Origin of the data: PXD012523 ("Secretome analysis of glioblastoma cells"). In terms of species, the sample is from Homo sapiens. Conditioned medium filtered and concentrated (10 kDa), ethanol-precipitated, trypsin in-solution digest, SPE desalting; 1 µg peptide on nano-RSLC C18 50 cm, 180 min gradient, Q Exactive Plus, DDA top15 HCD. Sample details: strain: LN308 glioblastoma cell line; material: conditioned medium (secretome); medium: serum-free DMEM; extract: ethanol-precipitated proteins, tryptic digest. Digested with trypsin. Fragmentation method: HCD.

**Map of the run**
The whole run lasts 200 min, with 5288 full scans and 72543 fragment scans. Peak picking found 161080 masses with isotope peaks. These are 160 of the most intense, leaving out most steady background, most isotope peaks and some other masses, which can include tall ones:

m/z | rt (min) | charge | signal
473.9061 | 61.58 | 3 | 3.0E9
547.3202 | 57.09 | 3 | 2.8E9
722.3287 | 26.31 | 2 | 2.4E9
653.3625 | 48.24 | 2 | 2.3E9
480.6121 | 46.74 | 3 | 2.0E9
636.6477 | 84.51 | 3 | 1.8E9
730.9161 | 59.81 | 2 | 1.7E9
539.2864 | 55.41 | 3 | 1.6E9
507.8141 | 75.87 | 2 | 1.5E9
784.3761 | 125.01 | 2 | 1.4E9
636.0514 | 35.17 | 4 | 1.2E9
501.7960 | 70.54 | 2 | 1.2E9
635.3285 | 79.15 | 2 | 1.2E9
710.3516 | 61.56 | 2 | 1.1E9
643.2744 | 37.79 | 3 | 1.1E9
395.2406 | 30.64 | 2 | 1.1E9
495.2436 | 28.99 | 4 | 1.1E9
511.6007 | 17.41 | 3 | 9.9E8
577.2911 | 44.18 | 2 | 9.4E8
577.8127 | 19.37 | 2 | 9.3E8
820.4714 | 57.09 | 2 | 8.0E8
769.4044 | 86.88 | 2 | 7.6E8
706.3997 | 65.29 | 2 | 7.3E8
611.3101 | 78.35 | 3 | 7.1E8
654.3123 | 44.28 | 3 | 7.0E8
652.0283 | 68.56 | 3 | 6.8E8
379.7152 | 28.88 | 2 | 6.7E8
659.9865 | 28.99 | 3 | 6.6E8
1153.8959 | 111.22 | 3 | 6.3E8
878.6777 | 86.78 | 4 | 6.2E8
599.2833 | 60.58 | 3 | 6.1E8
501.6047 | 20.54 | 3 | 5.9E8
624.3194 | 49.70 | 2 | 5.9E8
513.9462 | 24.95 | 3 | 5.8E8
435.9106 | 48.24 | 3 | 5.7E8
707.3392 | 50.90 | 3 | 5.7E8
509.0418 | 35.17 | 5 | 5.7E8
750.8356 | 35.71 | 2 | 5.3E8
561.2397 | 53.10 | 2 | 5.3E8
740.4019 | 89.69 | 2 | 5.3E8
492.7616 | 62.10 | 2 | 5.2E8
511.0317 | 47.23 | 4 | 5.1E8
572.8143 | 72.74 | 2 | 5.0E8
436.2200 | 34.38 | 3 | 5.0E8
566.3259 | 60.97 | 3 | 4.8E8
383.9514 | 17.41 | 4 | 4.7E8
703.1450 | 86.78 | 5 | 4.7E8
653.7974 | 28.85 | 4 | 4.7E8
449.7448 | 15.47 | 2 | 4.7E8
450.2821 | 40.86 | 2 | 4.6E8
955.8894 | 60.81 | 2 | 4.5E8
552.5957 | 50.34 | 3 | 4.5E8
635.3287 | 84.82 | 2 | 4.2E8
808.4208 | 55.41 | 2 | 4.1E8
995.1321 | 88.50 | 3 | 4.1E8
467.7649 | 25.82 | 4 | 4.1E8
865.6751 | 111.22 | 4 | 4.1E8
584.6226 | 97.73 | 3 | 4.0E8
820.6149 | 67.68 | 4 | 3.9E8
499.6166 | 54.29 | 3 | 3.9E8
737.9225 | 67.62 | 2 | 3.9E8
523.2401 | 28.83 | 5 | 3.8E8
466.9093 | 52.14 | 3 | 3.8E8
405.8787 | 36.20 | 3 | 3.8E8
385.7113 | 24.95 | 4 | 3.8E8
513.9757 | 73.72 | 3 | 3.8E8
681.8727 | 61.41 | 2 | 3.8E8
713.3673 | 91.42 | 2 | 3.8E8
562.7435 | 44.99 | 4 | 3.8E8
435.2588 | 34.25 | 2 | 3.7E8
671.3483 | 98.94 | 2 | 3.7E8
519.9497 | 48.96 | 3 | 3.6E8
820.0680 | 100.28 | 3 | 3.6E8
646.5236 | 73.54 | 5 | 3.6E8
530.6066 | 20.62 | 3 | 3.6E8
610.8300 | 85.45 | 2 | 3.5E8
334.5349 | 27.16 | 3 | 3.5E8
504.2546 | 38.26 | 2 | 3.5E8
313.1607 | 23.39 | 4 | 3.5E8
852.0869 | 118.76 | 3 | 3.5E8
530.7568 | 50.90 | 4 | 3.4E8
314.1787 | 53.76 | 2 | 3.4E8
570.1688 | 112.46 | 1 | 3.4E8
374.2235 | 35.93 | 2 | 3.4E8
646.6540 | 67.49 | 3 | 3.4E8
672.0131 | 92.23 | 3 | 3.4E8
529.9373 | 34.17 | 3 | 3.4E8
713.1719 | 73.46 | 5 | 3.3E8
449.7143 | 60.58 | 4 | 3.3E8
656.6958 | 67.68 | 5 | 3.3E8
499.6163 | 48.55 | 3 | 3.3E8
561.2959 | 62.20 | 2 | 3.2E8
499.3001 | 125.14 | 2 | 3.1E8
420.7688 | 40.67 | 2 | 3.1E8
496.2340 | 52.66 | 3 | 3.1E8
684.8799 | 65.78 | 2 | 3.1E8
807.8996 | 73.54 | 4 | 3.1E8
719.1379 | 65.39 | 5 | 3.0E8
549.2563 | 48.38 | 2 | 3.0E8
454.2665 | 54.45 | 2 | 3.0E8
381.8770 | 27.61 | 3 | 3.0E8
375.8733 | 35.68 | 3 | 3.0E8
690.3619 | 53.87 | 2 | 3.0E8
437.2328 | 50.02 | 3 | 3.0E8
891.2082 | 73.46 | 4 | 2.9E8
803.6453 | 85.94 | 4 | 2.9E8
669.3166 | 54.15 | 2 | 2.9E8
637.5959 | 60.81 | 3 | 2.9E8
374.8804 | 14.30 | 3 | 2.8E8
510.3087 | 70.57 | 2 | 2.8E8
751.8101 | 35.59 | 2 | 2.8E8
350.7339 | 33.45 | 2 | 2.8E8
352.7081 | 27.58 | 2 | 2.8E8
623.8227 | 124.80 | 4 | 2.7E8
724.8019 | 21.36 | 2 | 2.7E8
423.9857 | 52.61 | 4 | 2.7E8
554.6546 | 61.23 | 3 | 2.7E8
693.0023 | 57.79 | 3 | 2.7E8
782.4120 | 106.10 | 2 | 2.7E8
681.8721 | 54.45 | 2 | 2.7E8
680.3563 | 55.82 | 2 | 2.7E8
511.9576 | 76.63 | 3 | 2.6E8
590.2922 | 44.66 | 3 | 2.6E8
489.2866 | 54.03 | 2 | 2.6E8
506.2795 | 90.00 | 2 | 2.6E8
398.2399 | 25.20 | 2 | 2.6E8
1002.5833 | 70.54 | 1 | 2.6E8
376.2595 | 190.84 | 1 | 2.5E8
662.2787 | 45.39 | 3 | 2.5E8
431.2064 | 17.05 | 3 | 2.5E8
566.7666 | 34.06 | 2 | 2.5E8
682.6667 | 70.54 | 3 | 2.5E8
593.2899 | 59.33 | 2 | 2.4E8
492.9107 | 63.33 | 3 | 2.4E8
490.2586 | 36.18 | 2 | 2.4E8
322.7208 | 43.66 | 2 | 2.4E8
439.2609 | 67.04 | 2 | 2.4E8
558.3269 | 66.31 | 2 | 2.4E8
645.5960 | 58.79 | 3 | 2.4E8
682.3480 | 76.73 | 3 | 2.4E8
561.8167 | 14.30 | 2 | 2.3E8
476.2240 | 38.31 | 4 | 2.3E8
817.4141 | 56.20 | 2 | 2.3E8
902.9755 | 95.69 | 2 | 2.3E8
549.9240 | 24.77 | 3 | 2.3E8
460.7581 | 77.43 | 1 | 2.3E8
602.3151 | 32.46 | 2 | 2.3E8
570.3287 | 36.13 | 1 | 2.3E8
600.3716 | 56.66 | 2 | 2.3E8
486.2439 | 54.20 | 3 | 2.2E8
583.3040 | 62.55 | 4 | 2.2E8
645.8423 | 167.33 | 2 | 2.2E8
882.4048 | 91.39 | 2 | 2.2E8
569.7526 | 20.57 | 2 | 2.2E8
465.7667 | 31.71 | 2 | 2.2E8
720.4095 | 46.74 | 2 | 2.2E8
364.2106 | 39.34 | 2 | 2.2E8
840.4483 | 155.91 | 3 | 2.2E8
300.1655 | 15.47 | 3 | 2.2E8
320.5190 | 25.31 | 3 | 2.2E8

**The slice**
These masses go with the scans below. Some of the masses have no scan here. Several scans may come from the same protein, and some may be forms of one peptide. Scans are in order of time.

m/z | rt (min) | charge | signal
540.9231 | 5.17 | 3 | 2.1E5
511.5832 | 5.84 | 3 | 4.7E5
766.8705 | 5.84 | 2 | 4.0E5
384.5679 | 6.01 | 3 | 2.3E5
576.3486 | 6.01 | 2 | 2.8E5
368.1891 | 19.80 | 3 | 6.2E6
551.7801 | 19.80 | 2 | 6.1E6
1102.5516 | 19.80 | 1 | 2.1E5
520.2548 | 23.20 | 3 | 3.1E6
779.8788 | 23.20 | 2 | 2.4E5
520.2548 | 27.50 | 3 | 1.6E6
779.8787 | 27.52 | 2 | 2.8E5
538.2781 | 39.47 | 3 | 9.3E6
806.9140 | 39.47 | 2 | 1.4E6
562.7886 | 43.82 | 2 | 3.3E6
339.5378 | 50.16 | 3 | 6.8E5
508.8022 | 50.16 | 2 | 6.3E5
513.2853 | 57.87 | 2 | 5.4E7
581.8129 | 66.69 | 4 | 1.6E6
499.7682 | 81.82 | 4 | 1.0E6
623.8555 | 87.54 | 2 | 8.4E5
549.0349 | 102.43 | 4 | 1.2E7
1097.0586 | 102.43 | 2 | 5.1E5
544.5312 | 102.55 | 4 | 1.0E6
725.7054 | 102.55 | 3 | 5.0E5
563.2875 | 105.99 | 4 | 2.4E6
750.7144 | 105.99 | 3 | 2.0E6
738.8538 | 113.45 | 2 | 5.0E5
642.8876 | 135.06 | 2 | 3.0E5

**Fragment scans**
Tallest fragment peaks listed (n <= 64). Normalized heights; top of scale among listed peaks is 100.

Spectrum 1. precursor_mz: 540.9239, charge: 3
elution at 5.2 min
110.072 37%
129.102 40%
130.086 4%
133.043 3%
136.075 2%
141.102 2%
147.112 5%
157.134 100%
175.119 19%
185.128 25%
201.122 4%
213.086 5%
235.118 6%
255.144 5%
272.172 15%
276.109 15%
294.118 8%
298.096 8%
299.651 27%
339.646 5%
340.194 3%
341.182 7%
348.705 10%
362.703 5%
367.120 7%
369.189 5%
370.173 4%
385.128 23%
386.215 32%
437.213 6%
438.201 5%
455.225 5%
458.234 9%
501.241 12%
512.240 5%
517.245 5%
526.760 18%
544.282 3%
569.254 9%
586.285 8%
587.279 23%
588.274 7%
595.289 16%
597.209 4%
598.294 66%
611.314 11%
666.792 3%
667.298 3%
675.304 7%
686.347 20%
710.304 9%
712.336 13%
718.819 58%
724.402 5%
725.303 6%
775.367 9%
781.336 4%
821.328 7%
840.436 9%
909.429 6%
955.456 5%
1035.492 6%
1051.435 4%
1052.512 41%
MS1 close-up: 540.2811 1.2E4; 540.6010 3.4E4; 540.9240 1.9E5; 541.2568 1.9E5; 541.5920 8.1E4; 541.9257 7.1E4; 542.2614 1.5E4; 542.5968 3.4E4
Annotated peaks: 175.119 [y(1) +R] | 272.172 [y(2) +P] | 386.215 [y(3) +N] | 501.241 [y(4) +D] | 598.294 [y(5) +P] | 299.651 [y(5)^2+] | 712.336 [y(6) +N] | 840.436 [y(7) +K] | 955.456 [y(8) +D] | 1052.512 [y(9) +P] | 526.760 [y(9)^2+] | 595.289 [y(10)^2+ +H] | 718.819 [y(12)^2+ +SC(cam)] | 775.367 [y(13)^2+ +L] | 517.245 [y(13)^3+] | 185.128 [b(2) +AL] | 569.254 [b(5) +SC(cam)H] | 781.336 [b(7) +PD] | 909.429 [b(8) +K] | 512.240 [b(9)^2+ +N] | 675.304 [b(12)^2+ +PDN] | 255.144 [y(2)-NH3] | 369.189 [y(3)-NH3] | 1035.492 [y(9)-NH3] | 586.285 [y(10)-H2O^2+] | 710.304 [y(12)-NH3^2+] | 666.792 [b(12)-NH3^2+] | 157.134 [a(2)] | 201.122 [int. LS] | 213.086 [int. PD] | 235.118 [int. HP] | 298.096 [int. C(cam)H] | 341.182 [int. PDK] | 367.120 [int. SC(cam)H-H2O] | 385.128 [int. SC(cam)H] | 455.225 [int. PDKN] | 110.072 [imm(H)] | 133.043 [imm(C(cam))] | 667.298 [b(12)-NH3^2+ 13C]
Sequence: ALSC(cam)HPDKNPDNPR (prob. 0.99)
Protein: DnaJ homolog subfamily C member 17 (DNAJC17, Q9NVM6)

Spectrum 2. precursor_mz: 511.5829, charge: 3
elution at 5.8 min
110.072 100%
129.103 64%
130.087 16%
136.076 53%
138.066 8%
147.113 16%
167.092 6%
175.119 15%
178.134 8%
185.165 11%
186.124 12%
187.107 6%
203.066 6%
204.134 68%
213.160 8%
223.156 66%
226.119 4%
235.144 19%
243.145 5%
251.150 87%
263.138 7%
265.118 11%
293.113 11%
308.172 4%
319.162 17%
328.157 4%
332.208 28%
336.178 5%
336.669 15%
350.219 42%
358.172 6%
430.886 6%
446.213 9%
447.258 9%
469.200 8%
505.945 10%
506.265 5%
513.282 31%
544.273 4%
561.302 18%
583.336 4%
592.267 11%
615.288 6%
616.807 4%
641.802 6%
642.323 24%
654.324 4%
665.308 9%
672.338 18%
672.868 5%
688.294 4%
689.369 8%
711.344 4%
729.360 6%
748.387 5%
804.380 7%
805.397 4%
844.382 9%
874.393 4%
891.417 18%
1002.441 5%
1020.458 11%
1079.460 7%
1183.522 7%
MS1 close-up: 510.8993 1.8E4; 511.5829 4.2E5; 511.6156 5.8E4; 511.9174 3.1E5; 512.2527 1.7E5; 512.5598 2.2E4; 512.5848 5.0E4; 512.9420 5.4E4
Annotated peaks: 147.113 [y(1) +K] | 204.134 [y(2) +G] | 319.162 [y(3) +D] | 447.258 [y(4) +K] | 561.302 [y(5) +N] | 804.380 [y(7) +DQ] | 891.417 [y(8) +S] | 446.213 [y(8)^2+] | 1020.458 [y(9) +E] | 1183.522 [y(10) +Y] | 592.267 [y(10)^2+] | 641.802 [y(11)^2+ +V] | 251.150 [b(2) +HL] | 350.219 [b(3) +V] | 513.282 [b(4) +Y] | 642.323 [b(5) +E] | 729.360 [b(6) +S] | 844.382 [b(7) +D] | 665.308 [b(11)^2+] | 129.103 [y(1)-H2O] | 130.087 [y(1)-NH3] | 186.124 [y(2)-H2O] | 187.107 [y(2)-NH3] | 544.273 [y(5)-NH3] | 672.338 [y(6)-NH3] | 336.178 [y(6)-H2O^2+] | 336.669 [y(6)-NH3^2+] | 874.393 [y(8)-NH3] | 1002.441 [y(9)-H2O] | 332.208 [b(3)-H2O] | 711.344 [b(6)-H2O] | 223.156 [a(2)] | 185.165 [int. LV-CO] | 203.066 [int. SD] | 213.160 [int. LV] | 235.144 [int. VY-CO] | 243.145 [int. NK] | 263.138 [int. VY] | 265.118 [int. YE-CO] | 293.113 [int. YE] | 358.172 [int. NKD] | 110.072 [imm(H)] | 136.076 [imm(Y)]
Sequence: HLVYESDQNKDGK (prob. 0.99)
Protein: Calumenin (CALU, O43852)

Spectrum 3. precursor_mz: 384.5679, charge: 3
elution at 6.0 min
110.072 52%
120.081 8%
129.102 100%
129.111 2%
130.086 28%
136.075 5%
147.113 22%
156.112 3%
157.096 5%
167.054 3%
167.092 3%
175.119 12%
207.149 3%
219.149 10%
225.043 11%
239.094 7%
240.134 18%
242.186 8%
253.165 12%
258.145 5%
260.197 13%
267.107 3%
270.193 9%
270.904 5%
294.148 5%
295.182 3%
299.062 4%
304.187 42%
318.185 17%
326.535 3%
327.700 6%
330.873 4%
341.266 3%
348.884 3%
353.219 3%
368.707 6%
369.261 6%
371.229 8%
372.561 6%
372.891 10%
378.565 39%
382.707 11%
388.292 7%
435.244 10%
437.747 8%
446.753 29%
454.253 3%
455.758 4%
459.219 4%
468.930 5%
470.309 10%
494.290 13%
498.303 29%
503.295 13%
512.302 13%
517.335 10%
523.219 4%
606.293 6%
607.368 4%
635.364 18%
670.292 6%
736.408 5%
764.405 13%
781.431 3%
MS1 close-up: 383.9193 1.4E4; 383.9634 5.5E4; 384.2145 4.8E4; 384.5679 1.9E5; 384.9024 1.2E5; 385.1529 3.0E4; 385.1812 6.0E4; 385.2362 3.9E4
Annotated peaks: 147.113 [y(1) +K] | 260.197 [y(2) +L] | 388.292 [y(3) +K] | 517.335 [y(4) +E] | 327.700 [y(5)^2+ +H] | 270.193 [b(2) +LR] | 369.261 [b(3) +V] | 498.303 [b(4) +E] | 635.364 [b(5) +H] | 318.185 [b(5)^2+] | 764.405 [b(6) +E] | 382.707 [b(6)^2+] | 446.753 [b(7)^2+ +K] | 503.295 [b(8)^2+ +L] | 129.102 [y(1)-H2O] | 130.086 [y(1)-NH3] | 242.186 [y(2)-H2O] | 253.165 [b(2)-NH3] | 437.747 [b(7)-H2O^2+] | 494.290 [b(8)-H2O^2+] | 341.266 [a(3)] | 470.309 [a(4)] | 607.368 [a(5)] | 736.408 [a(6)] | 378.565 [parent-H2O^3+] | 240.134 [int. EK-H2O] | 258.145 [int. EK] | 267.107 [int. EH] | 353.219 [int. EKL-H2O] | 371.229 [int. EKL] | 110.072 [imm(H)]
Sequence: LRVEHEKLK (prob. 0.99)
Protein: Kinesin-1 heavy chain (KIF5B, P33176)

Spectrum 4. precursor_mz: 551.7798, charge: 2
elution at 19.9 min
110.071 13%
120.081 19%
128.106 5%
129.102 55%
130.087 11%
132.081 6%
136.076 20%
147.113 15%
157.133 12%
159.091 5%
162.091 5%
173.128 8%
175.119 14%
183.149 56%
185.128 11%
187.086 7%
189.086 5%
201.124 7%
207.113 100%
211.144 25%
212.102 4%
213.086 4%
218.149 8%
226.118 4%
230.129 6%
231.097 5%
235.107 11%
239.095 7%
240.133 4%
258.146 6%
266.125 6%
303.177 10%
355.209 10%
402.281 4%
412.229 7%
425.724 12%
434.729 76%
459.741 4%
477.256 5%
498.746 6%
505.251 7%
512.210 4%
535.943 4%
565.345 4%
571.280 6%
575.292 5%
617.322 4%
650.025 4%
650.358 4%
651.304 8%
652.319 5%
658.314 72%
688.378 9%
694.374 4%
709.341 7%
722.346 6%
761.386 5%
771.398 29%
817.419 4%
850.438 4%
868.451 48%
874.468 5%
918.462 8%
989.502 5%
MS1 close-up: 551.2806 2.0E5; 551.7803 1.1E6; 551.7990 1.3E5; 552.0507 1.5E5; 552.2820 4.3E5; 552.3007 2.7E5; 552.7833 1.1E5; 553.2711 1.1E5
Annotated peaks: 147.113 [y(1) +K] | 218.149 [y(2) +A] | 355.209 [y(3) +H] | 571.280 [y(5) +SE] | 658.314 [y(6) +S] | 771.398 [y(7) +L] | 868.451 [y(8) +P] | 434.729 [y(8)^2+] | 235.107 [b(2) +SF] | 129.102 [y(1)-H2O] | 130.087 [y(1)-NH3] | 201.124 [y(2)-NH3] | 850.438 [y(8)-H2O] | 425.724 [y(8)-H2O^2+] | 207.113 [a(2)] | 183.149 [int. PL-CO] | 211.144 [int. PL] | 651.304 [int. PLSSEH] | 110.071 [imm(H)] | 120.081 [imm(F)]
Sequence: SFPLSSEHAK (prob. 0.99)
Protein: Cadherin-2 (CDH2, P19022)

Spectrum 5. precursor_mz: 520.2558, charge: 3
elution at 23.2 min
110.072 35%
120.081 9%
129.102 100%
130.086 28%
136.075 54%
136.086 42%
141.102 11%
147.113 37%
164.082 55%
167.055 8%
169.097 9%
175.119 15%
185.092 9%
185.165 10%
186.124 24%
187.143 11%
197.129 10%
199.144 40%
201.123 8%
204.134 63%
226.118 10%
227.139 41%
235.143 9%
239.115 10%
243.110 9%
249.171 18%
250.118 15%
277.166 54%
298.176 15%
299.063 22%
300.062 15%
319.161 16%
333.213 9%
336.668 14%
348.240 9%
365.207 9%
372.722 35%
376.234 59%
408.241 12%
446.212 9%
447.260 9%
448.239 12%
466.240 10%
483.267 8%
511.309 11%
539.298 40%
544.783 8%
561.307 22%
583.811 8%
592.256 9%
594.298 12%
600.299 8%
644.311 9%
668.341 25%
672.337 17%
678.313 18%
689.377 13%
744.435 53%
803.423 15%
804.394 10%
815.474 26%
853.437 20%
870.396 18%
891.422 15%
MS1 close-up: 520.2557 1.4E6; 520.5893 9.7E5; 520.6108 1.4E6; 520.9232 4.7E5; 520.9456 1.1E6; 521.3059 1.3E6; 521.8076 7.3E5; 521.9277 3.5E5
Compared with scan 2, this peptide measures about 26.02 Da heavier. Shared peaks include scan 2's y(1), y(2), y(3), y(4), y(8) and y(8)^2+. Shifted by that mass: that scan's b(2) to 277.166, b(3) to 376.234, b(4) to 539.298, b(5) to 668.341, b(7) to 870.396.
Annotated peaks: 147.113 [y(1) +K] | 204.134 [y(2) +G] | 319.161 [y(3) +D] | 447.260 [y(4) +K] | 891.422 [y(8)] | 446.212 [y(8)^2+] | 164.082 [b(1) +(+26)-H] | 277.166 [b(2) +L] | 376.234 [b(3) +V] | 539.298 [b(4) +Y] | 668.341 [b(5) +E] | 870.396 [b(7) +SD] | 678.313 [b(11)^2+] | 129.102 [y(1)-H2O] | 130.086 [y(1)-NH3] | 186.124 [y(2)-H2O] | 672.337 [y(6)-NH3] | 336.668 [y(6)-NH3^2+] | 136.086 [a(1)] | 249.171 [a(2)] | 348.240 [a(3)] | 243.110 [int. QN] | 110.072 [imm(H)] | 136.075 [imm(Y)]
Sequence: (+26)-HLVYESDQNKDGK (prob. 0.90)
Protein: Calumenin (CALU, O43852)

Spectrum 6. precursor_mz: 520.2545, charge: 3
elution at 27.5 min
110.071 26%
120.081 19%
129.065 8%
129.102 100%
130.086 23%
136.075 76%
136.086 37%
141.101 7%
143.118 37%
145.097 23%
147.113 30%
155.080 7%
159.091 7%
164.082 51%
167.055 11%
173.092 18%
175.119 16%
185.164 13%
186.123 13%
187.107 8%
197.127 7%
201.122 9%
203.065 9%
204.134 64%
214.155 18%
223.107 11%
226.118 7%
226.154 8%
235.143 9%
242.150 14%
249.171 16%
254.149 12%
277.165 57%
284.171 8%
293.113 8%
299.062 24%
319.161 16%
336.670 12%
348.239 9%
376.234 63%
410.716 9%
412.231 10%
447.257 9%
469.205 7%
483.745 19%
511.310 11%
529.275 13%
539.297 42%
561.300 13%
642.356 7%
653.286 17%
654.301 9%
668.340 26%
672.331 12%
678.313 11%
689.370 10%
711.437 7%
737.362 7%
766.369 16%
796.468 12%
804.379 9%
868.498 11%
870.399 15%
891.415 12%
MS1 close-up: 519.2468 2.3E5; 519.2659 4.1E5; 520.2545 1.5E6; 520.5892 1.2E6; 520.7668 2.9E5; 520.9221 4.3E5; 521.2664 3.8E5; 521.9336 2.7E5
The same precursor as scan 5, but 4 min later. Recurring here: scan 5's b(5), b(7), b(11)^2+, y(1), y(2), y(3), y(4) and y(8).
Annotated peaks: 147.113 [y(1) +K] | 204.134 [y(2) +G] | 319.161 [y(3) +D] | 447.257 [y(4) +K] | 561.300 [y(5) +N] | 804.379 [y(7) +DQ] | 891.415 [y(8) +S] | 164.082 [b(1) +(+26)-H] | 277.165 [b(2) +L] | 376.234 [b(3) +V] | 539.297 [b(4) +Y] | 668.340 [b(5) +E] | 870.399 [b(7) +SD] | 678.313 [b(11)^2+] | 129.102 [y(1)-H2O] | 130.086 [y(1)-NH3] | 186.123 [y(2)-H2O] | 187.107 [y(2)-NH3] | 672.331 [y(6)-NH3] | 336.670 [y(6)-NH3^2+] | 737.362 [b(6)-H2O] | 136.086 [a(1)] | 249.171 [a(2)] | 348.239 [a(3)] | 203.065 [int. SD] | 293.113 [int. YE] | 110.071 [imm(H)] | 136.075 [imm(Y)]
Sequence: (+26)-HLVYESDQNKDGK (prob. 0.85); else none of these (prob. 0.15)
Protein: Calumenin (CALU, O43852)

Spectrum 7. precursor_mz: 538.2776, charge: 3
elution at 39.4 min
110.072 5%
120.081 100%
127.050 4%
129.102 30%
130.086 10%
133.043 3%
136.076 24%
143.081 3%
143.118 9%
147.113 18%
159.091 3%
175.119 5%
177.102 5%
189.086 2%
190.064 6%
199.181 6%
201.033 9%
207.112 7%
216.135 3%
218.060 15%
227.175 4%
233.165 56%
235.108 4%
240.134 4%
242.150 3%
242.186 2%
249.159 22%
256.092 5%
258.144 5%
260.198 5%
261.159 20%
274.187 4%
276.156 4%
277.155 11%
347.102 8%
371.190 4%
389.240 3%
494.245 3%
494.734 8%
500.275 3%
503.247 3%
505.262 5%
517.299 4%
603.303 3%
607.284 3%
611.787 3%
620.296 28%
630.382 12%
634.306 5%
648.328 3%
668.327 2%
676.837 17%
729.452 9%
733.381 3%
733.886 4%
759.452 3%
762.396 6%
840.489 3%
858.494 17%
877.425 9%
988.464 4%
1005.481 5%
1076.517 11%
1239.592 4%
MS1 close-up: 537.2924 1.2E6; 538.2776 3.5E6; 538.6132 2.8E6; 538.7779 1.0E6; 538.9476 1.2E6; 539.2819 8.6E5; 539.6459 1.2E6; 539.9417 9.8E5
Annotated peaks: 147.113 [y(1) +K] | 276.156 [y(2) +E] | 505.262 [y(4) +TQ] | 634.306 [y(5) +E] | 762.396 [y(6) +K] | 877.425 [y(7) +D] | 1005.481 [y(8) +Q] | 503.247 [y(8)^2+] | 1076.517 [y(9) +A] | 1239.592 [y(10) +Y] | 620.296 [y(10)^2+] | 676.837 [y(11)^2+ +I] | 733.381 [y(12)^2+ +L] | 261.159 [b(2) +FL] | 129.102 [y(1)-H2O] | 130.086 [y(1)-NH3] | 258.144 [y(2)-H2O] | 988.464 [y(8)-NH3] | 494.245 [y(8)-H2O^2+] | 494.734 [y(8)-NH3^2+] | 611.787 [y(10)-NH3^2+] | 668.327 [y(11)-NH3^2+] | 233.165 [a(2)] | 199.181 [int. LI-CO] | 207.112 [int. YA-CO] | 227.175 [int. LI] | 235.108 [int. YA] | 249.159 [int. IY-CO] | 277.155 [int. IY] | 120.081 [imm(F)] | 136.076 [imm(Y)] | 733.886 [y(12)^2+ 13C]
Sequence: FLIYAQDKETQEK (prob. 0.99)
Protein: Cadherin-2 (CDH2, P19022)

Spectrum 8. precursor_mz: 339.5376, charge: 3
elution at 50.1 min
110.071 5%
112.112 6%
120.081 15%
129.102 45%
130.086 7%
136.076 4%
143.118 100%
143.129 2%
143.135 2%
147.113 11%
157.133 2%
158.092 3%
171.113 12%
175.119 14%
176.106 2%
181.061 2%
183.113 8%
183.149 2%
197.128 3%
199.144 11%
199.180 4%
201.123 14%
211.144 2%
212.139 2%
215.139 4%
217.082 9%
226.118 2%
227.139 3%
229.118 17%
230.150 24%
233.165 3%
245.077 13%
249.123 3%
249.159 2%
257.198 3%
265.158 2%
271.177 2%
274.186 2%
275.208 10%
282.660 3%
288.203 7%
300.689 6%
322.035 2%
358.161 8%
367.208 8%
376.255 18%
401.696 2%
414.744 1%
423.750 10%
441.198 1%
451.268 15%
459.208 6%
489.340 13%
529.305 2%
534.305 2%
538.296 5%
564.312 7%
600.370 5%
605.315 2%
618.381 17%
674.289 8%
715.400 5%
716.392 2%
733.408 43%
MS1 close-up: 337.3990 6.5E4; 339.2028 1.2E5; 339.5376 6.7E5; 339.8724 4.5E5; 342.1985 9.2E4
Annotated peaks: 147.113 [y(1) +K] | 275.208 [y(2) +K] | 376.255 [y(3) +T] | 489.340 [y(4) +I] | 618.381 [y(5) +E] | 733.408 [y(6) +D] | 367.208 [y(6)^2+] | 423.750 [y(7)^2+ +I] | 171.113 [b(2) +GL] | 129.102 [y(1)-H2O] | 130.086 [y(1)-NH3] | 257.198 [y(2)-H2O] | 600.370 [y(5)-H2O] | 300.689 [y(5)-H2O^2+] | 715.400 [y(6)-H2O] | 414.744 [y(7)-H2O^2+] | 143.118 [a(2)] | 197.128 [int. IT-H2O] | 201.123 [int. ID-CO] | 212.139 [int. TK-H2O] | 215.139 [int. IT] | 217.082 [int. DE-CO] | 229.118 [int. ID] | 230.150 [int. TK] | 245.077 [int. DE] | 358.161 [int. IDE] | 459.208 [int. DEIT]
Sequence: GLIDEITKK (prob. 0.99)
Protein: N-myc-interactor (NMI, Q13287)

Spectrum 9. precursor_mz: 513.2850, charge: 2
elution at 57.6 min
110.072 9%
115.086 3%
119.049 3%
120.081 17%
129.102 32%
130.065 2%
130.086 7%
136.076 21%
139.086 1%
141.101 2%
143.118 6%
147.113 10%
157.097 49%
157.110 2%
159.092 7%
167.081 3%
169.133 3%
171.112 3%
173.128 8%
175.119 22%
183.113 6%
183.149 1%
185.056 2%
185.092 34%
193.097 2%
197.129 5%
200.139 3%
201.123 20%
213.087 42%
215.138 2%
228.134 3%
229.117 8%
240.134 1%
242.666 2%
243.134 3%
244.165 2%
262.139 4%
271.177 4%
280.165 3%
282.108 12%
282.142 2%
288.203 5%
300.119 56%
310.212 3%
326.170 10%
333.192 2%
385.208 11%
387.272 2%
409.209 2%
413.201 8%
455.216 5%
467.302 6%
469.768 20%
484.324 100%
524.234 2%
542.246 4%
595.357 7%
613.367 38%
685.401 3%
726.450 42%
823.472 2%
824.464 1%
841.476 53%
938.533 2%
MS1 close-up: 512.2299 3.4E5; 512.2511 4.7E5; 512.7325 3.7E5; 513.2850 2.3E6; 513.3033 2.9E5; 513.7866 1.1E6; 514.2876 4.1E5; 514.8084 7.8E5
Annotated peaks: 175.119 [y(1) +R] | 613.367 [y(5)] | 726.450 [y(6) +L] | 300.119 [b(3) +(+26)-GSE] | 413.201 [b(4) +L] | 157.110 [y(1)-H2O] | 595.357 [y(5)-H2O] | 282.108 [b(3)-H2O] | 385.208 [a(4)] | 310.212 [int. LPV]
Sequence: (+26)-GSELPVLER (prob. 0.15); else SPWPRNLR (prob. 0.15); else none of these (prob. 0.70)
Different peptides fit this precursor.
Protein: Threonine--tRNA ligase, mitochondrial (TARS2, Q9BW92), if the peptide is right

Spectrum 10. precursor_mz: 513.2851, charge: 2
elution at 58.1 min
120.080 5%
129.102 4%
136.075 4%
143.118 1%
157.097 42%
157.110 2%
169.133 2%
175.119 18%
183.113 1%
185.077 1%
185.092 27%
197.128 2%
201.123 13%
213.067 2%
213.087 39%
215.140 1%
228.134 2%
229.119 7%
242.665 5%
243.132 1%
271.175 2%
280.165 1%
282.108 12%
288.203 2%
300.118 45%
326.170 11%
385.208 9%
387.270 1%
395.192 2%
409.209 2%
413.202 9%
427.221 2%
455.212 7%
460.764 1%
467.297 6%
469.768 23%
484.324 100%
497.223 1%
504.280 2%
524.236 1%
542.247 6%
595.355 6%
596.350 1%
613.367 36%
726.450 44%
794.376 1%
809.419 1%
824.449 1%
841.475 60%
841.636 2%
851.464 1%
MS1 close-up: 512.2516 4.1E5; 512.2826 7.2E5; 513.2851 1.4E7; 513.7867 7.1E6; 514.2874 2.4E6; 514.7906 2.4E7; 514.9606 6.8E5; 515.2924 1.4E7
Annotated peaks: no assignments
Sequence: unknown

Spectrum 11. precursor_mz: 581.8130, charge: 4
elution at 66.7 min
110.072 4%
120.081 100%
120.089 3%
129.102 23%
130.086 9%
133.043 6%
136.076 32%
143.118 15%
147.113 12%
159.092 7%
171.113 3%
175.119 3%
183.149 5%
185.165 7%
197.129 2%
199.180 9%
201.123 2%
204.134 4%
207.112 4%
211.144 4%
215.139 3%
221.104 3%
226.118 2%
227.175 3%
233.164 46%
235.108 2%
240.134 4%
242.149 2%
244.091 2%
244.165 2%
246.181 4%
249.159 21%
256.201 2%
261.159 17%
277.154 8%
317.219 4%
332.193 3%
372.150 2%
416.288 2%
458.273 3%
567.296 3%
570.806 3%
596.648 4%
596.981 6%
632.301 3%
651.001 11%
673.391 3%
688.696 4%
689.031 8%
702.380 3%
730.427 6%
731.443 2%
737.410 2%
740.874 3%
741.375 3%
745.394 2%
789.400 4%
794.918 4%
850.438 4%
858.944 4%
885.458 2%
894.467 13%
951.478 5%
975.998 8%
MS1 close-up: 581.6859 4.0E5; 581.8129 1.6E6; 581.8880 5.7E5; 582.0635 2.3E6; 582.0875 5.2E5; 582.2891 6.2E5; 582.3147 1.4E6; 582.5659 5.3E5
Against scan 7, the neutral mass is about 711.41 Da heavier. Recurring here: that scan's b(2) and y(1). Shifted by that mass, divided by the ion's charge: scan 7's y(8)^2+ to 858.944 (y(14)^2+ here), y(10)^2+ to 975.998 (y(16)^2+ here).
Annotated peaks: 147.113 [y(1) +K] | 246.181 [y(2) +V] | 317.219 [y(3) +A] | 416.288 [y(4) +V] | 730.427 [y(6) +WQ] | 737.410 [y(12)^2+] | 794.918 [y(13)^2+ +D] | 858.944 [y(14)^2+ +Q] | 894.467 [y(15)^2+ +A] | 596.648 [y(15)^3+] | 975.998 [y(16)^2+ +Y] | 651.001 [y(16)^3+] | 688.696 [y(17)^3+ +I] | 261.159 [b(2) +FL] | 129.102 [y(1)-H2O] | 130.086 [y(1)-NH3] | 850.438 [y(14)-NH3^2+] | 885.458 [y(15)-H2O^2+] | 789.400 [b(13)-NH3^2+] | 233.164 [a(2)] | 143.118 [int. VA-CO] | 171.113 [int. VA] | 199.180 [int. LI-CO] | 207.112 [int. YA-CO] | 227.175 [int. LI] | 235.108 [int. YA] | 244.091 [int. QD] | 249.159 [int. IY-CO] | 277.154 [int. IY] | 120.081 [imm(F)] | 136.076 [imm(Y)] | 159.092 [imm(W)] | 596.981 [y(15)^3+ 13C] | 689.031 [y(17)^3+ 13C]
Sequence: FLIYAQDKETQEKWQVAVK (prob. 0.99)
Protein: Cadherin-2 (CDH2, P19022)

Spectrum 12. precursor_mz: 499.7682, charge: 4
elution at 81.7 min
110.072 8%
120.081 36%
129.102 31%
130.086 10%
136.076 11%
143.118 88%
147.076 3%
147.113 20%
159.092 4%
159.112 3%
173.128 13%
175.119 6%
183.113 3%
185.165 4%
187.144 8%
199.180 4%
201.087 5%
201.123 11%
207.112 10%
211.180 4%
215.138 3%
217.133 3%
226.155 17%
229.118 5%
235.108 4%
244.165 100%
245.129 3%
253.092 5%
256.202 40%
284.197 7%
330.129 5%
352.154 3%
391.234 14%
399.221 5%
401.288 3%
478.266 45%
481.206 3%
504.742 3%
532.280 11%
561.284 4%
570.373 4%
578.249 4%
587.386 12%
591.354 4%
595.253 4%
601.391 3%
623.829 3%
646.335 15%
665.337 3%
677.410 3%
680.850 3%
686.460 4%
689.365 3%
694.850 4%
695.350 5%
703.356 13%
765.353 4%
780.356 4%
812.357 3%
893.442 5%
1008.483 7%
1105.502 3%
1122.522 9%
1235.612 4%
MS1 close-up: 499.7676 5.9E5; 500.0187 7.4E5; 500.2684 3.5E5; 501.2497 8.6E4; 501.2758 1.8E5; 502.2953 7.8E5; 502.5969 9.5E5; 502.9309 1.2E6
Annotated peaks: 147.113 [y(1) +K] | 244.165 [y(2) +P] | 391.234 [y(3) +F] | 478.266 [y(4) +S] | 591.354 [y(5) +I] | 284.197 [b(2) +(cam)-II] | 399.221 [b(3) +D] | 532.280 [b(9)^2+] | 646.335 [b(11)^2+ +LD] | 703.356 [b(12)^2+ +N] | 129.102 [y(1)-H2O] | 130.086 [y(1)-NH3] | 226.155 [y(2)-H2O] | 694.850 [b(12)-NH3^2+] | 143.118 [a(1)] | 256.202 [a(2)] | 173.128 [int. IS-CO] | 183.113 [int. IS-H2O] | 201.123 [int. IS] | 207.112 [int. SF-CO] | 217.133 [int. FP-CO] | 229.118 [int. ID] | 235.108 [int. SF] | 245.129 [int. FP] | 253.092 [int. HD] | 481.206 [int. HDLD] | 110.072 [imm(H)] | 120.081 [imm(F)] | 695.350 [b(12)-NH3^2+ 13C]
Sequence: (cam)-IIDKNGIHDLDNISFPK (prob. 0.75); else none of these (prob. 0.25)
Protein: Proteasome subunit beta type-2 (PSMB2, P49721), if the peptide is right

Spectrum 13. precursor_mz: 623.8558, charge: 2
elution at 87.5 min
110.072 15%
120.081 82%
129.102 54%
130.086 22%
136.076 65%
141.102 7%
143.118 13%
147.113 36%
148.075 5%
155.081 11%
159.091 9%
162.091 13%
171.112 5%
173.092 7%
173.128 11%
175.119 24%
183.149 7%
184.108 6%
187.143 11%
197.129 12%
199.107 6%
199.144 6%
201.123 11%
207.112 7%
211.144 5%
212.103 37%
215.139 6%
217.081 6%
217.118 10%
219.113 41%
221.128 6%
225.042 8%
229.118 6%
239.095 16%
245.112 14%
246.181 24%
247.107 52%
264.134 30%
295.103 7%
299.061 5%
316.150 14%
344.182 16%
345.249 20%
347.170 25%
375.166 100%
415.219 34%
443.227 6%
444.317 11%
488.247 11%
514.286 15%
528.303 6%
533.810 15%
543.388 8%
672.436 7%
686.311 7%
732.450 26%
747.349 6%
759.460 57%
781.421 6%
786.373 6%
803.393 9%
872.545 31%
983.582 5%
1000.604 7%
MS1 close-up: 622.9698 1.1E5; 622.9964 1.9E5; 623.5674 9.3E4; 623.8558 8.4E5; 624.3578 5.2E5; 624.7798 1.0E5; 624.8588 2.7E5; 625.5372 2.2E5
Annotated peaks: 147.113 [y(1) +K] | 246.181 [y(2) +V] | 345.249 [y(3) +V] | 444.317 [y(4) +V] | 543.388 [y(5) +V] | 759.460 [y(7) +SE] | 872.545 [y(8) +I] | 1000.604 [y(9) +Q] | 247.107 [b(2) +(+26)-YG] | 375.166 [b(3) +Q] | 488.247 [b(4) +I] | 803.393 [b(7) +SEV] | 129.102 [y(1)-H2O] | 130.086 [y(1)-NH3] | 983.582 [y(9)-NH3] | 686.311 [b(6)-H2O] | 786.373 [b(7)-NH3] | 162.091 [a(1)] | 219.113 [a(2)] | 347.170 [a(3)] | 173.128 [int. IS-CO] | 199.144 [int. VV] | 201.123 [int. IS] | 217.081 [int. SE] | 229.118 [int. EV] | 316.150 [int. SEV] | 415.219 [int. SEVV] | 136.076 [imm(Y)]
Sequence: (+26)-YGQISEVVVVK (prob. 0.85); else none of these (prob. 0.15)
Protein: Cold-inducible RNA-binding protein (CIRBP, Q14011)

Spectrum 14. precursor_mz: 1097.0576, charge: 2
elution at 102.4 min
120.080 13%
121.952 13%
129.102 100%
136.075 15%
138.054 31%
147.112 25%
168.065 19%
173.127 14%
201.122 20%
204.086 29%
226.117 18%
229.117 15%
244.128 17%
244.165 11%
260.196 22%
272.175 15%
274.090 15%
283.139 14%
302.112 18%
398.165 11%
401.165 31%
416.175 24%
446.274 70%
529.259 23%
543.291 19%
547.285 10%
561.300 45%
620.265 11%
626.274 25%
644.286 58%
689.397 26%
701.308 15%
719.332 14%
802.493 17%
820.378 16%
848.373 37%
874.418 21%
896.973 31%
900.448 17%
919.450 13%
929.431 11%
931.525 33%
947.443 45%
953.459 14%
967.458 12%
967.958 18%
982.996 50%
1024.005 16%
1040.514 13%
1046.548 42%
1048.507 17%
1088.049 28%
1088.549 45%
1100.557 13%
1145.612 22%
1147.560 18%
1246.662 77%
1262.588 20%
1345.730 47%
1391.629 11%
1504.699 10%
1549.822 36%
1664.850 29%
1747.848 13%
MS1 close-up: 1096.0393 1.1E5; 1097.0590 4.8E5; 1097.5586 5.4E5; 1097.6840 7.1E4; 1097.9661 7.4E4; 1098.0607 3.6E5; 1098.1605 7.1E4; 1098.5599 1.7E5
Annotated peaks: 147.112 [y(1) +K] | 260.196 [y(2) +I] | 446.274 [y(3) +W] | 561.300 [y(4) +D] | 689.397 [y(5) +K] | 931.525 [y(7) +EL] | 1046.548 [y(8) +D] | 1145.612 [y(9) +V] | 1246.662 [y(10) +T] | 1345.730 [y(11) +V] | 1549.822 [y(13) +GF] | 1664.850 [y(14) +D] | 896.973 [y(15)^2+ +K] | 982.996 [y(17)^2+ +GD] | 1040.514 [y(18)^2+ +D] | 229.117 [b(2) +ID] | 401.165 [b(4) +GD] | 529.259 [b(5) +K] | 644.286 [b(6) +D] | 701.308 [b(7) +G] | 848.373 [b(8) +F] | 947.443 [b(9) +V] | 1147.560 [b(11) +TV] | 1262.588 [b(12) +D] | 1391.629 [b(13) +E] | 1504.699 [b(14) +L] | 874.418 [b(16)^2+ +KD] | 967.458 [b(17)^2+ +W] | 1024.005 [b(18)^2+ +I] | 129.102 [y(1)-H2O] | 543.291 [y(4)-H2O] | 626.274 [b(6)-H2O] | 929.431 [b(9)-H2O] | 201.122 [a(2)] | 820.378 [a(8)] | 919.450 [a(9)] | 1088.049 [parent-H2O^2+] | 1088.549 [parent-NH3^2+] | 244.128 [int. DK] | 302.112 [int. DW] | 416.175 [int. DGDK] | 120.080 [imm(F)] | 967.958 [b(17)^2+ 13C]
Sequence: IDGDKDGFVTVDELKDWIK (prob. 0.99)
Protein: Calumenin (CALU, O43852)

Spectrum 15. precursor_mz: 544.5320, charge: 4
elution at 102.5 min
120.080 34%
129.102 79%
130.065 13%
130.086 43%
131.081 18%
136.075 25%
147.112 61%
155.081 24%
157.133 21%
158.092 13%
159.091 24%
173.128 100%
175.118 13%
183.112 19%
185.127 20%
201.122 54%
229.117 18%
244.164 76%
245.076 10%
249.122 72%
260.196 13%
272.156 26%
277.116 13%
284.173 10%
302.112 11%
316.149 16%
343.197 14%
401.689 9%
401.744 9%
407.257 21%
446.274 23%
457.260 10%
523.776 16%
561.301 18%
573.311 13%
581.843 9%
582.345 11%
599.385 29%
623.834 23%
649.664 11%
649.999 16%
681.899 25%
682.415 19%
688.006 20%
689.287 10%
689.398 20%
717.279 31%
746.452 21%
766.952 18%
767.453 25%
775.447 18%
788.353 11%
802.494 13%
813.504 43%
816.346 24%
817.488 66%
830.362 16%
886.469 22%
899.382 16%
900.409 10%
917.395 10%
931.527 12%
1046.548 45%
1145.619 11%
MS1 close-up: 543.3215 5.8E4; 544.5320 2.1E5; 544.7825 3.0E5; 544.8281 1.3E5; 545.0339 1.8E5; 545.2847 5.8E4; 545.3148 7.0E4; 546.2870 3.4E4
Annotated peaks: 147.112 [y(1) +K] | 260.196 [y(2) +I] | 446.274 [y(3) +W] | 561.301 [y(4) +D] | 689.398 [y(5) +K] | 401.744 [y(6)^2+ +L] | 931.527 [y(7) +E] | 1046.548 [y(8) +D] | 523.776 [y(8)^2+] | 1145.619 [y(9) +V] | 573.311 [y(9)^2+] | 623.834 [y(10)^2+ +T] | 649.664 [y(17)^3+] | 688.006 [y(18)^3+ +D] | 229.117 [b(2) +ID] | 830.362 [b(8)] | 129.102 [y(1)-H2O] | 130.086 [y(1)-NH3] | 457.260 [y(7)-H2O^2+] | 201.122 [a(2)] | 302.112 [int. D(-h2o)GF] | 316.149 [int. TVD] | 120.080 [imm(F)] | 159.091 [imm(W)] | 649.999 [y(17)^3+ 13C]
Sequence: IDGDKD(-h2o)GFVTVDELKDWIK (prob. 0.40); else IDGD(-h2o)KDGFVTVDELKDWIK (prob. 0.40); else none of these (prob. 0.20)
Localization is not certain.
Protein: Calumenin (CALU, O43852)

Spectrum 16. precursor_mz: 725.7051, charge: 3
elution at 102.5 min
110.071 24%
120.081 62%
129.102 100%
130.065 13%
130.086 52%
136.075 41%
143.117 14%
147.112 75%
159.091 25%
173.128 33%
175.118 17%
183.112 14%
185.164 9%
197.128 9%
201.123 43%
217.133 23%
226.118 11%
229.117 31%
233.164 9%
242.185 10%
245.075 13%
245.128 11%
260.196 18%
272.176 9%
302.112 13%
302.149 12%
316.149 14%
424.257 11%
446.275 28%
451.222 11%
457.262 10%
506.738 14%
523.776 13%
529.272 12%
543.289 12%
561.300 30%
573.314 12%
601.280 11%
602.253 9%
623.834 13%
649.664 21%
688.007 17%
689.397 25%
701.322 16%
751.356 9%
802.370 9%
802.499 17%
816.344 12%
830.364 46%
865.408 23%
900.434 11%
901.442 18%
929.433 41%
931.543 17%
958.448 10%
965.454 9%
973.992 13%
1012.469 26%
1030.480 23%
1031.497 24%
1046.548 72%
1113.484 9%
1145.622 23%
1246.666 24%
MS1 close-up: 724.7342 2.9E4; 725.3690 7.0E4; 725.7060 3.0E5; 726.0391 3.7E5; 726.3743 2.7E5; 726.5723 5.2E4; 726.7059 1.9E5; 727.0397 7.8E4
Annotated peaks: 147.112 [y(1) +K] | 260.196 [y(2) +I] | 446.275 [y(3) +W] | 561.300 [y(4) +D] | 689.397 [y(5) +K] | 1046.548 [y(8) +DEL] | 523.776 [y(8)^2+] | 1145.622 [y(9) +V] | 573.314 [y(9)^2+] | 1246.666 [y(10) +T] | 623.834 [y(10)^2+] | 973.992 [y(17)^2+] | 649.664 [y(17)^3+] | 1031.497 [y(18)^2+ +D] | 688.007 [y(18)^3+] | 229.117 [b(2) +ID] | 830.364 [b(8)] | 929.433 [b(9) +V] | 1030.480 [b(10) +T] | 865.408 [b(16)^2+] | 958.448 [b(17)^2+ +W] | 129.102 [y(1)-H2O] | 130.086 [y(1)-NH3] | 242.185 [y(2)-H2O] | 543.289 [y(4)-H2O] | 457.262 [y(7)-H2O^2+] | 1012.469 [b(10)-H2O] | 506.738 [b(10)-H2O^2+] | 201.123 [a(2)] | 802.370 [a(8)] | 901.442 [a(9)] | 226.118 [int. KD(-h2o)] | 245.075 [int. DE] | 302.112 [int. DW] | 316.149 [int. TVD] | 120.081 [imm(F)] | 159.091 [imm(W)]
Sequence: IDGDKD(-h2o)GFVTVDELKDWIK (prob. 0.45); else IDGD(-h2o)KDGFVTVDELKDWIK (prob. 0.45); else none of these (prob. 0.10)
Localization is not certain.
Protein: Calumenin (CALU, O43852)

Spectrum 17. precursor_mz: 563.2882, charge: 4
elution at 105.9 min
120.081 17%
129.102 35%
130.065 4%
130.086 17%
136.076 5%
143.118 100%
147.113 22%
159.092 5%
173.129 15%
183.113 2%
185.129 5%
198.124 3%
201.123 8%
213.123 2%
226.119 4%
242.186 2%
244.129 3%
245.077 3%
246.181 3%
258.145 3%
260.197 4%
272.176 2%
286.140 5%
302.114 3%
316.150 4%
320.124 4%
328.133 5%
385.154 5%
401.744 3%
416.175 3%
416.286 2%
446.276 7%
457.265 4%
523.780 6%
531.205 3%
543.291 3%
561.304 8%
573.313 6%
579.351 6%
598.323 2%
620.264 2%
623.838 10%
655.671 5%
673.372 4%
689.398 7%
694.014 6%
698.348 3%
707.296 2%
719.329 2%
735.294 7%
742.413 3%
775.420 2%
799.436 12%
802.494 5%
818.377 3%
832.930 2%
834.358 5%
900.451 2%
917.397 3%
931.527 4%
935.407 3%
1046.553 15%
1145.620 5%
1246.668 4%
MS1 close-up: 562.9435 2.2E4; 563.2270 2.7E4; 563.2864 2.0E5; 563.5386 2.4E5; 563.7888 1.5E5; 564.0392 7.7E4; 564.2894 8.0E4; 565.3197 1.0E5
Compared with scan 14, this peptide measures about 57.02 Da heavier. Shared peaks include that scan's y(2), y(3), y(4), y(5), y(7), y(8), y(9) and y(10). Shifted by that mass: scan 14's b(2) to 286.140.
Annotated peaks: 147.113 [y(1) +K] | 260.197 [y(2) +I] | 446.276 [y(3) +W] | 561.304 [y(4) +D] | 689.398 [y(5) +K] | 401.744 [y(6)^2+ +L] | 931.527 [y(7) +E] | 1046.553 [y(8) +D] | 523.780 [y(8)^2+] | 1145.620 [y(9) +V] | 573.313 [y(9)^2+] | 1246.668 [y(10) +T] | 623.838 [y(10)^2+] | 673.372 [y(11)^2+ +V] | 775.420 [y(13)^2+ +GF] | 832.930 [y(14)^2+ +D] | 598.323 [y(15)^3+ +K] | 655.671 [y(17)^3+ +GD] | 694.014 [y(18)^3+ +D] | 286.140 [b(2) +(cam)-ID] | 129.102 [y(1)-H2O] | 130.086 [y(1)-NH3] | 242.186 [y(2)-H2O] | 543.291 [y(4)-H2O] | 457.265 [y(7)-H2O^2+] | 143.118 [a(1)] | 258.145 [a(2)] | 173.129 [int. VT-CO] | 183.113 [int. VT-H2O] | 201.123 [int. VT] | 244.129 [int. DK] | 245.077 [int. DE] | 302.114 [int. DW] | 316.150 [int. TVD] | 320.124 [int. DGF] | 416.175 [int. DGDK] | 120.081 [imm(F)] | 159.092 [imm(W)]
Sequence: (cam)-IDGDKDGFVTVDELKDWIK (prob. 0.80); else none of these (prob. 0.20)
Protein: Calumenin (CALU, O43852), if the peptide is right

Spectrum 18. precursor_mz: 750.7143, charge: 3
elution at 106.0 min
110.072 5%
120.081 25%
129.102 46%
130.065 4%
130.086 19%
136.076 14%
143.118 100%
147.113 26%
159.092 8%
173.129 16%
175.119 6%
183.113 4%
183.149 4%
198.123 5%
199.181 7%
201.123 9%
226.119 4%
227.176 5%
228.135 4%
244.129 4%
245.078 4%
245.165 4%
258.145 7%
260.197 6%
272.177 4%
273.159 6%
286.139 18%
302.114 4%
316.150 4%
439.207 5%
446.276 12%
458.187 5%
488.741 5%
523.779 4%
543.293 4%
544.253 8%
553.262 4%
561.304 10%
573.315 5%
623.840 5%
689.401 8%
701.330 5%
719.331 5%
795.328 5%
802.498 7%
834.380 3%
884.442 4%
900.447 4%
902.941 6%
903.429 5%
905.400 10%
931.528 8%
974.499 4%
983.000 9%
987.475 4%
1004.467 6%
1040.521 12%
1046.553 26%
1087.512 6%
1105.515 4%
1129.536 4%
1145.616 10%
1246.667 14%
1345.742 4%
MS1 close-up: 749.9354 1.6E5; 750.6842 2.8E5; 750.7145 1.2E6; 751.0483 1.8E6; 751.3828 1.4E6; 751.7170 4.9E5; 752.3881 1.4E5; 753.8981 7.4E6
Relative to scan 14, this peptide measures about 57.02 Da heavier. The peaks in common include scan 14's y(5), y(7), y(8), y(9), y(10), y(11), y(17)^2+ and y(18)^2+. Shifted by that mass, divided by the ion's charge: that scan's b(2) to 286.139, b(4) to 458.187, b(8) to 905.400, b(9) to 1004.467, b(16)^2+ to 902.941.
Annotated peaks: 147.113 [y(1) +K] | 260.197 [y(2) +I] | 446.276 [y(3) +W] | 561.304 [y(4) +D] | 689.401 [y(5) +K] | 931.528 [y(7) +EL] | 1046.553 [y(8) +D] | 523.779 [y(8)^2+] | 1145.616 [y(9) +V] | 573.315 [y(9)^2+] | 1246.667 [y(10) +T] | 623.840 [y(10)^2+] | 1345.742 [y(11) +V] | 983.000 [y(17)^2+] | 1040.521 [y(18)^2+ +D] | 286.139 [b(2) +(cam)-ID] | 458.187 [b(4) +GD] | 905.400 [b(8)] | 1004.467 [b(9) +V] | 1105.515 [b(10) +T] | 553.262 [b(10)^2+] | 902.941 [b(16)^2+] | 129.102 [y(1)-H2O] | 130.086 [y(1)-NH3] | 543.293 [y(4)-H2O] | 974.499 [y(17)-NH3^2+] | 1087.512 [b(10)-H2O] | 544.253 [b(10)-H2O^2+] | 143.118 [a(1)] | 258.145 [a(2)] | 173.129 [int. VT-CO] | 183.113 [int. VT-H2O] | 201.123 [int. VT] | 244.129 [int. DK] | 245.078 [int. DE] | 302.114 [int. DW] | 316.150 [int. TVD] | 120.081 [imm(F)] | 159.092 [imm(W)]
Sequence: (cam)-IDGDKDGFVTVDELKDWIK (prob. 0.80); else none of these (prob. 0.20)
Protein: Calumenin (CALU, O43852), if the peptide is right

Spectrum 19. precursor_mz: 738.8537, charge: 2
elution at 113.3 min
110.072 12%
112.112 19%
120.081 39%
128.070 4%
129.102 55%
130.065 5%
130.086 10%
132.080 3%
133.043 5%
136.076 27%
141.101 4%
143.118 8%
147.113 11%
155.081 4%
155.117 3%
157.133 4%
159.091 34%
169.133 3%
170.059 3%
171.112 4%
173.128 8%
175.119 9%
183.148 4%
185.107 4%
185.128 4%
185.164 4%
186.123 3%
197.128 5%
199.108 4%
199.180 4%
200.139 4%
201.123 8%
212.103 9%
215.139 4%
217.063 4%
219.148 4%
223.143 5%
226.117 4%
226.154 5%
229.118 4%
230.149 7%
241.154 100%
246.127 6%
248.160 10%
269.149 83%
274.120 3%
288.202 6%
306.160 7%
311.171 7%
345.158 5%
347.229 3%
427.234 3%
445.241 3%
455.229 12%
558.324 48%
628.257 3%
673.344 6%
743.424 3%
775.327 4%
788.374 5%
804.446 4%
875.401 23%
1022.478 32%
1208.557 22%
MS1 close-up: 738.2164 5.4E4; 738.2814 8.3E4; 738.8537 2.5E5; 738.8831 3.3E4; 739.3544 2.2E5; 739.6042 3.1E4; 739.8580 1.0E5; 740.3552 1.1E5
Annotated peaks: 147.113 [y(1) +K] | 248.160 [y(2) +T] | 347.229 [y(3) +V] | 558.324 [y(5) +PN] | 673.344 [y(6) +D] | 788.374 [y(7) +D] | 875.401 [y(8) +S] | 1022.478 [y(9) +F] | 1208.557 [y(10) +W] | 269.149 [b(2) +(+26)-EL] | 455.229 [b(3) +W] | 129.102 [y(1)-H2O] | 130.086 [y(1)-NH3] | 230.149 [y(2)-H2O] | 128.070 [a(1)] | 241.154 [a(2)] | 427.234 [a(3)] | 173.128 [int. VT-CO] | 201.123 [int. VT] | 212.103 [int. PN] | 311.171 [int. PNV] | 120.081 [imm(F)] | 159.091 [imm(W)]
Sequence: (+26)-ELWFSDDPNVTK (prob. 0.90)
Protein: Apoptosis-inducing factor 1, mitochondrial (AIFM1, O95831)

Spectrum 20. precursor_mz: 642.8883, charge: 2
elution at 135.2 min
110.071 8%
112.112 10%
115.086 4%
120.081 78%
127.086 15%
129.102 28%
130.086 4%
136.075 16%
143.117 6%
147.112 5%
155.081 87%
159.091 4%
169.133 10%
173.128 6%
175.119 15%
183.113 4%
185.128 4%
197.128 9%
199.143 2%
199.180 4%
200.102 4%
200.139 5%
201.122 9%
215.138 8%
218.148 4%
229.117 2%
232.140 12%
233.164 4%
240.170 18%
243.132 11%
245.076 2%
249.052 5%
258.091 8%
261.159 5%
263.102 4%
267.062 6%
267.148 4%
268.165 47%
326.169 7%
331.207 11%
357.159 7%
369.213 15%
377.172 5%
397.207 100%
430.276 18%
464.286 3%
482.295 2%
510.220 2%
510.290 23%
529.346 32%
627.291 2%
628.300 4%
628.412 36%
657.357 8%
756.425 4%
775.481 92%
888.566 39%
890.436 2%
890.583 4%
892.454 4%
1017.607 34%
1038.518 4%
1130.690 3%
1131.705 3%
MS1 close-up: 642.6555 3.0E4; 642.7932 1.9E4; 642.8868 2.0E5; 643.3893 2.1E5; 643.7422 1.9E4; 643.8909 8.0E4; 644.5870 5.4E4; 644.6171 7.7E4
Annotated peaks: no assignments
Sequence: no confident match

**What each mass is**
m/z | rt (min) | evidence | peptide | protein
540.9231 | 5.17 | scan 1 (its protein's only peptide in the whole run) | ALSC(cam)HPDKNPDNPR | DNAJC17 (rests on one peptide)
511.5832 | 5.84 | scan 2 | HLVYESDQNKDGK | CALU
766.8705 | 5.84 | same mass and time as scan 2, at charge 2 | HLVYESDQNKDGK | CALU
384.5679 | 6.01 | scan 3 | LRVEHEKLK | KIF5B
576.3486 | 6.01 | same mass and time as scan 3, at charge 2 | LRVEHEKLK | KIF5B
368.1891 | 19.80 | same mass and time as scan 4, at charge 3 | SFPLSSEHAK | CDH2
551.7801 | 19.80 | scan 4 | SFPLSSEHAK | CDH2
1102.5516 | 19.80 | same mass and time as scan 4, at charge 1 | SFPLSSEHAK | CDH2
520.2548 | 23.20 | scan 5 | (+26)-HLVYESDQNKDGK | CALU
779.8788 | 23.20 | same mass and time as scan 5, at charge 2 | (+26)-HLVYESDQNKDGK | CALU
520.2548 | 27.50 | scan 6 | (+26)-HLVYESDQNKDGK | CALU
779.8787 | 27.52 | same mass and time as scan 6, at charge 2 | (+26)-HLVYESDQNKDGK | CALU
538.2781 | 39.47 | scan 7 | FLIYAQDKETQEK | CDH2
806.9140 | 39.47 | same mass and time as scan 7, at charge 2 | FLIYAQDKETQEK | CDH2
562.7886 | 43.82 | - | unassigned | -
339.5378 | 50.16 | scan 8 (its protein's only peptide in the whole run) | GLIDEITKK | NMI (rests on one peptide)
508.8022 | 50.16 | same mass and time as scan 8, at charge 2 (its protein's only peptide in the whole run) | GLIDEITKK | NMI (rests on one peptide)
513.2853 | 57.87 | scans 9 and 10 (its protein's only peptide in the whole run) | (+26)-GSELPVLER (only a guess) | TARS2, if the peptide is right (rests on one peptide)
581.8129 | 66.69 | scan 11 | FLIYAQDKETQEKWQVAVK | CDH2
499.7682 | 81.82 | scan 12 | (cam)-IIDKNGIHDLDNISFPK (uncertain) | PSMB2, if the peptide is right
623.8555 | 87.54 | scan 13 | (+26)-YGQISEVVVVK | CIRBP
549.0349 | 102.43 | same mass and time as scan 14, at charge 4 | IDGDKDGFVTVDELKDWIK | CALU
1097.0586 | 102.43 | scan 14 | IDGDKDGFVTVDELKDWIK | CALU
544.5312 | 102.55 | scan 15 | IDGDKD(-h2o)GFVTVDELKDWIK (site uncertain) | CALU
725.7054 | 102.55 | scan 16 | IDGDKD(-h2o)GFVTVDELKDWIK (site uncertain) | CALU
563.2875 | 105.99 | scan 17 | (cam)-IDGDKDGFVTVDELKDWIK (uncertain) | CALU, if the peptide is right
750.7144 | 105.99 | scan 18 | (cam)-IDGDKDGFVTVDELKDWIK (uncertain) | CALU, if the peptide is right
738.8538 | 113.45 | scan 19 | (+26)-ELWFSDDPNVTK | AIFM1
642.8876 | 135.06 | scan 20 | unassigned | -

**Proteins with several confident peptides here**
- Scans 2, 5, 6, 14, 15 and 16: 2 peptides of Calumenin (CALU, O43852). These scans cover residues 80-98 and 272-284 of its 315 residues. Scans 17 and 18 may belong here too.
- Scans 4, 7 and 11: 3 peptides of Cadherin-2 (CDH2, P19022). These scans cover residues 92-120 of its 906 residues.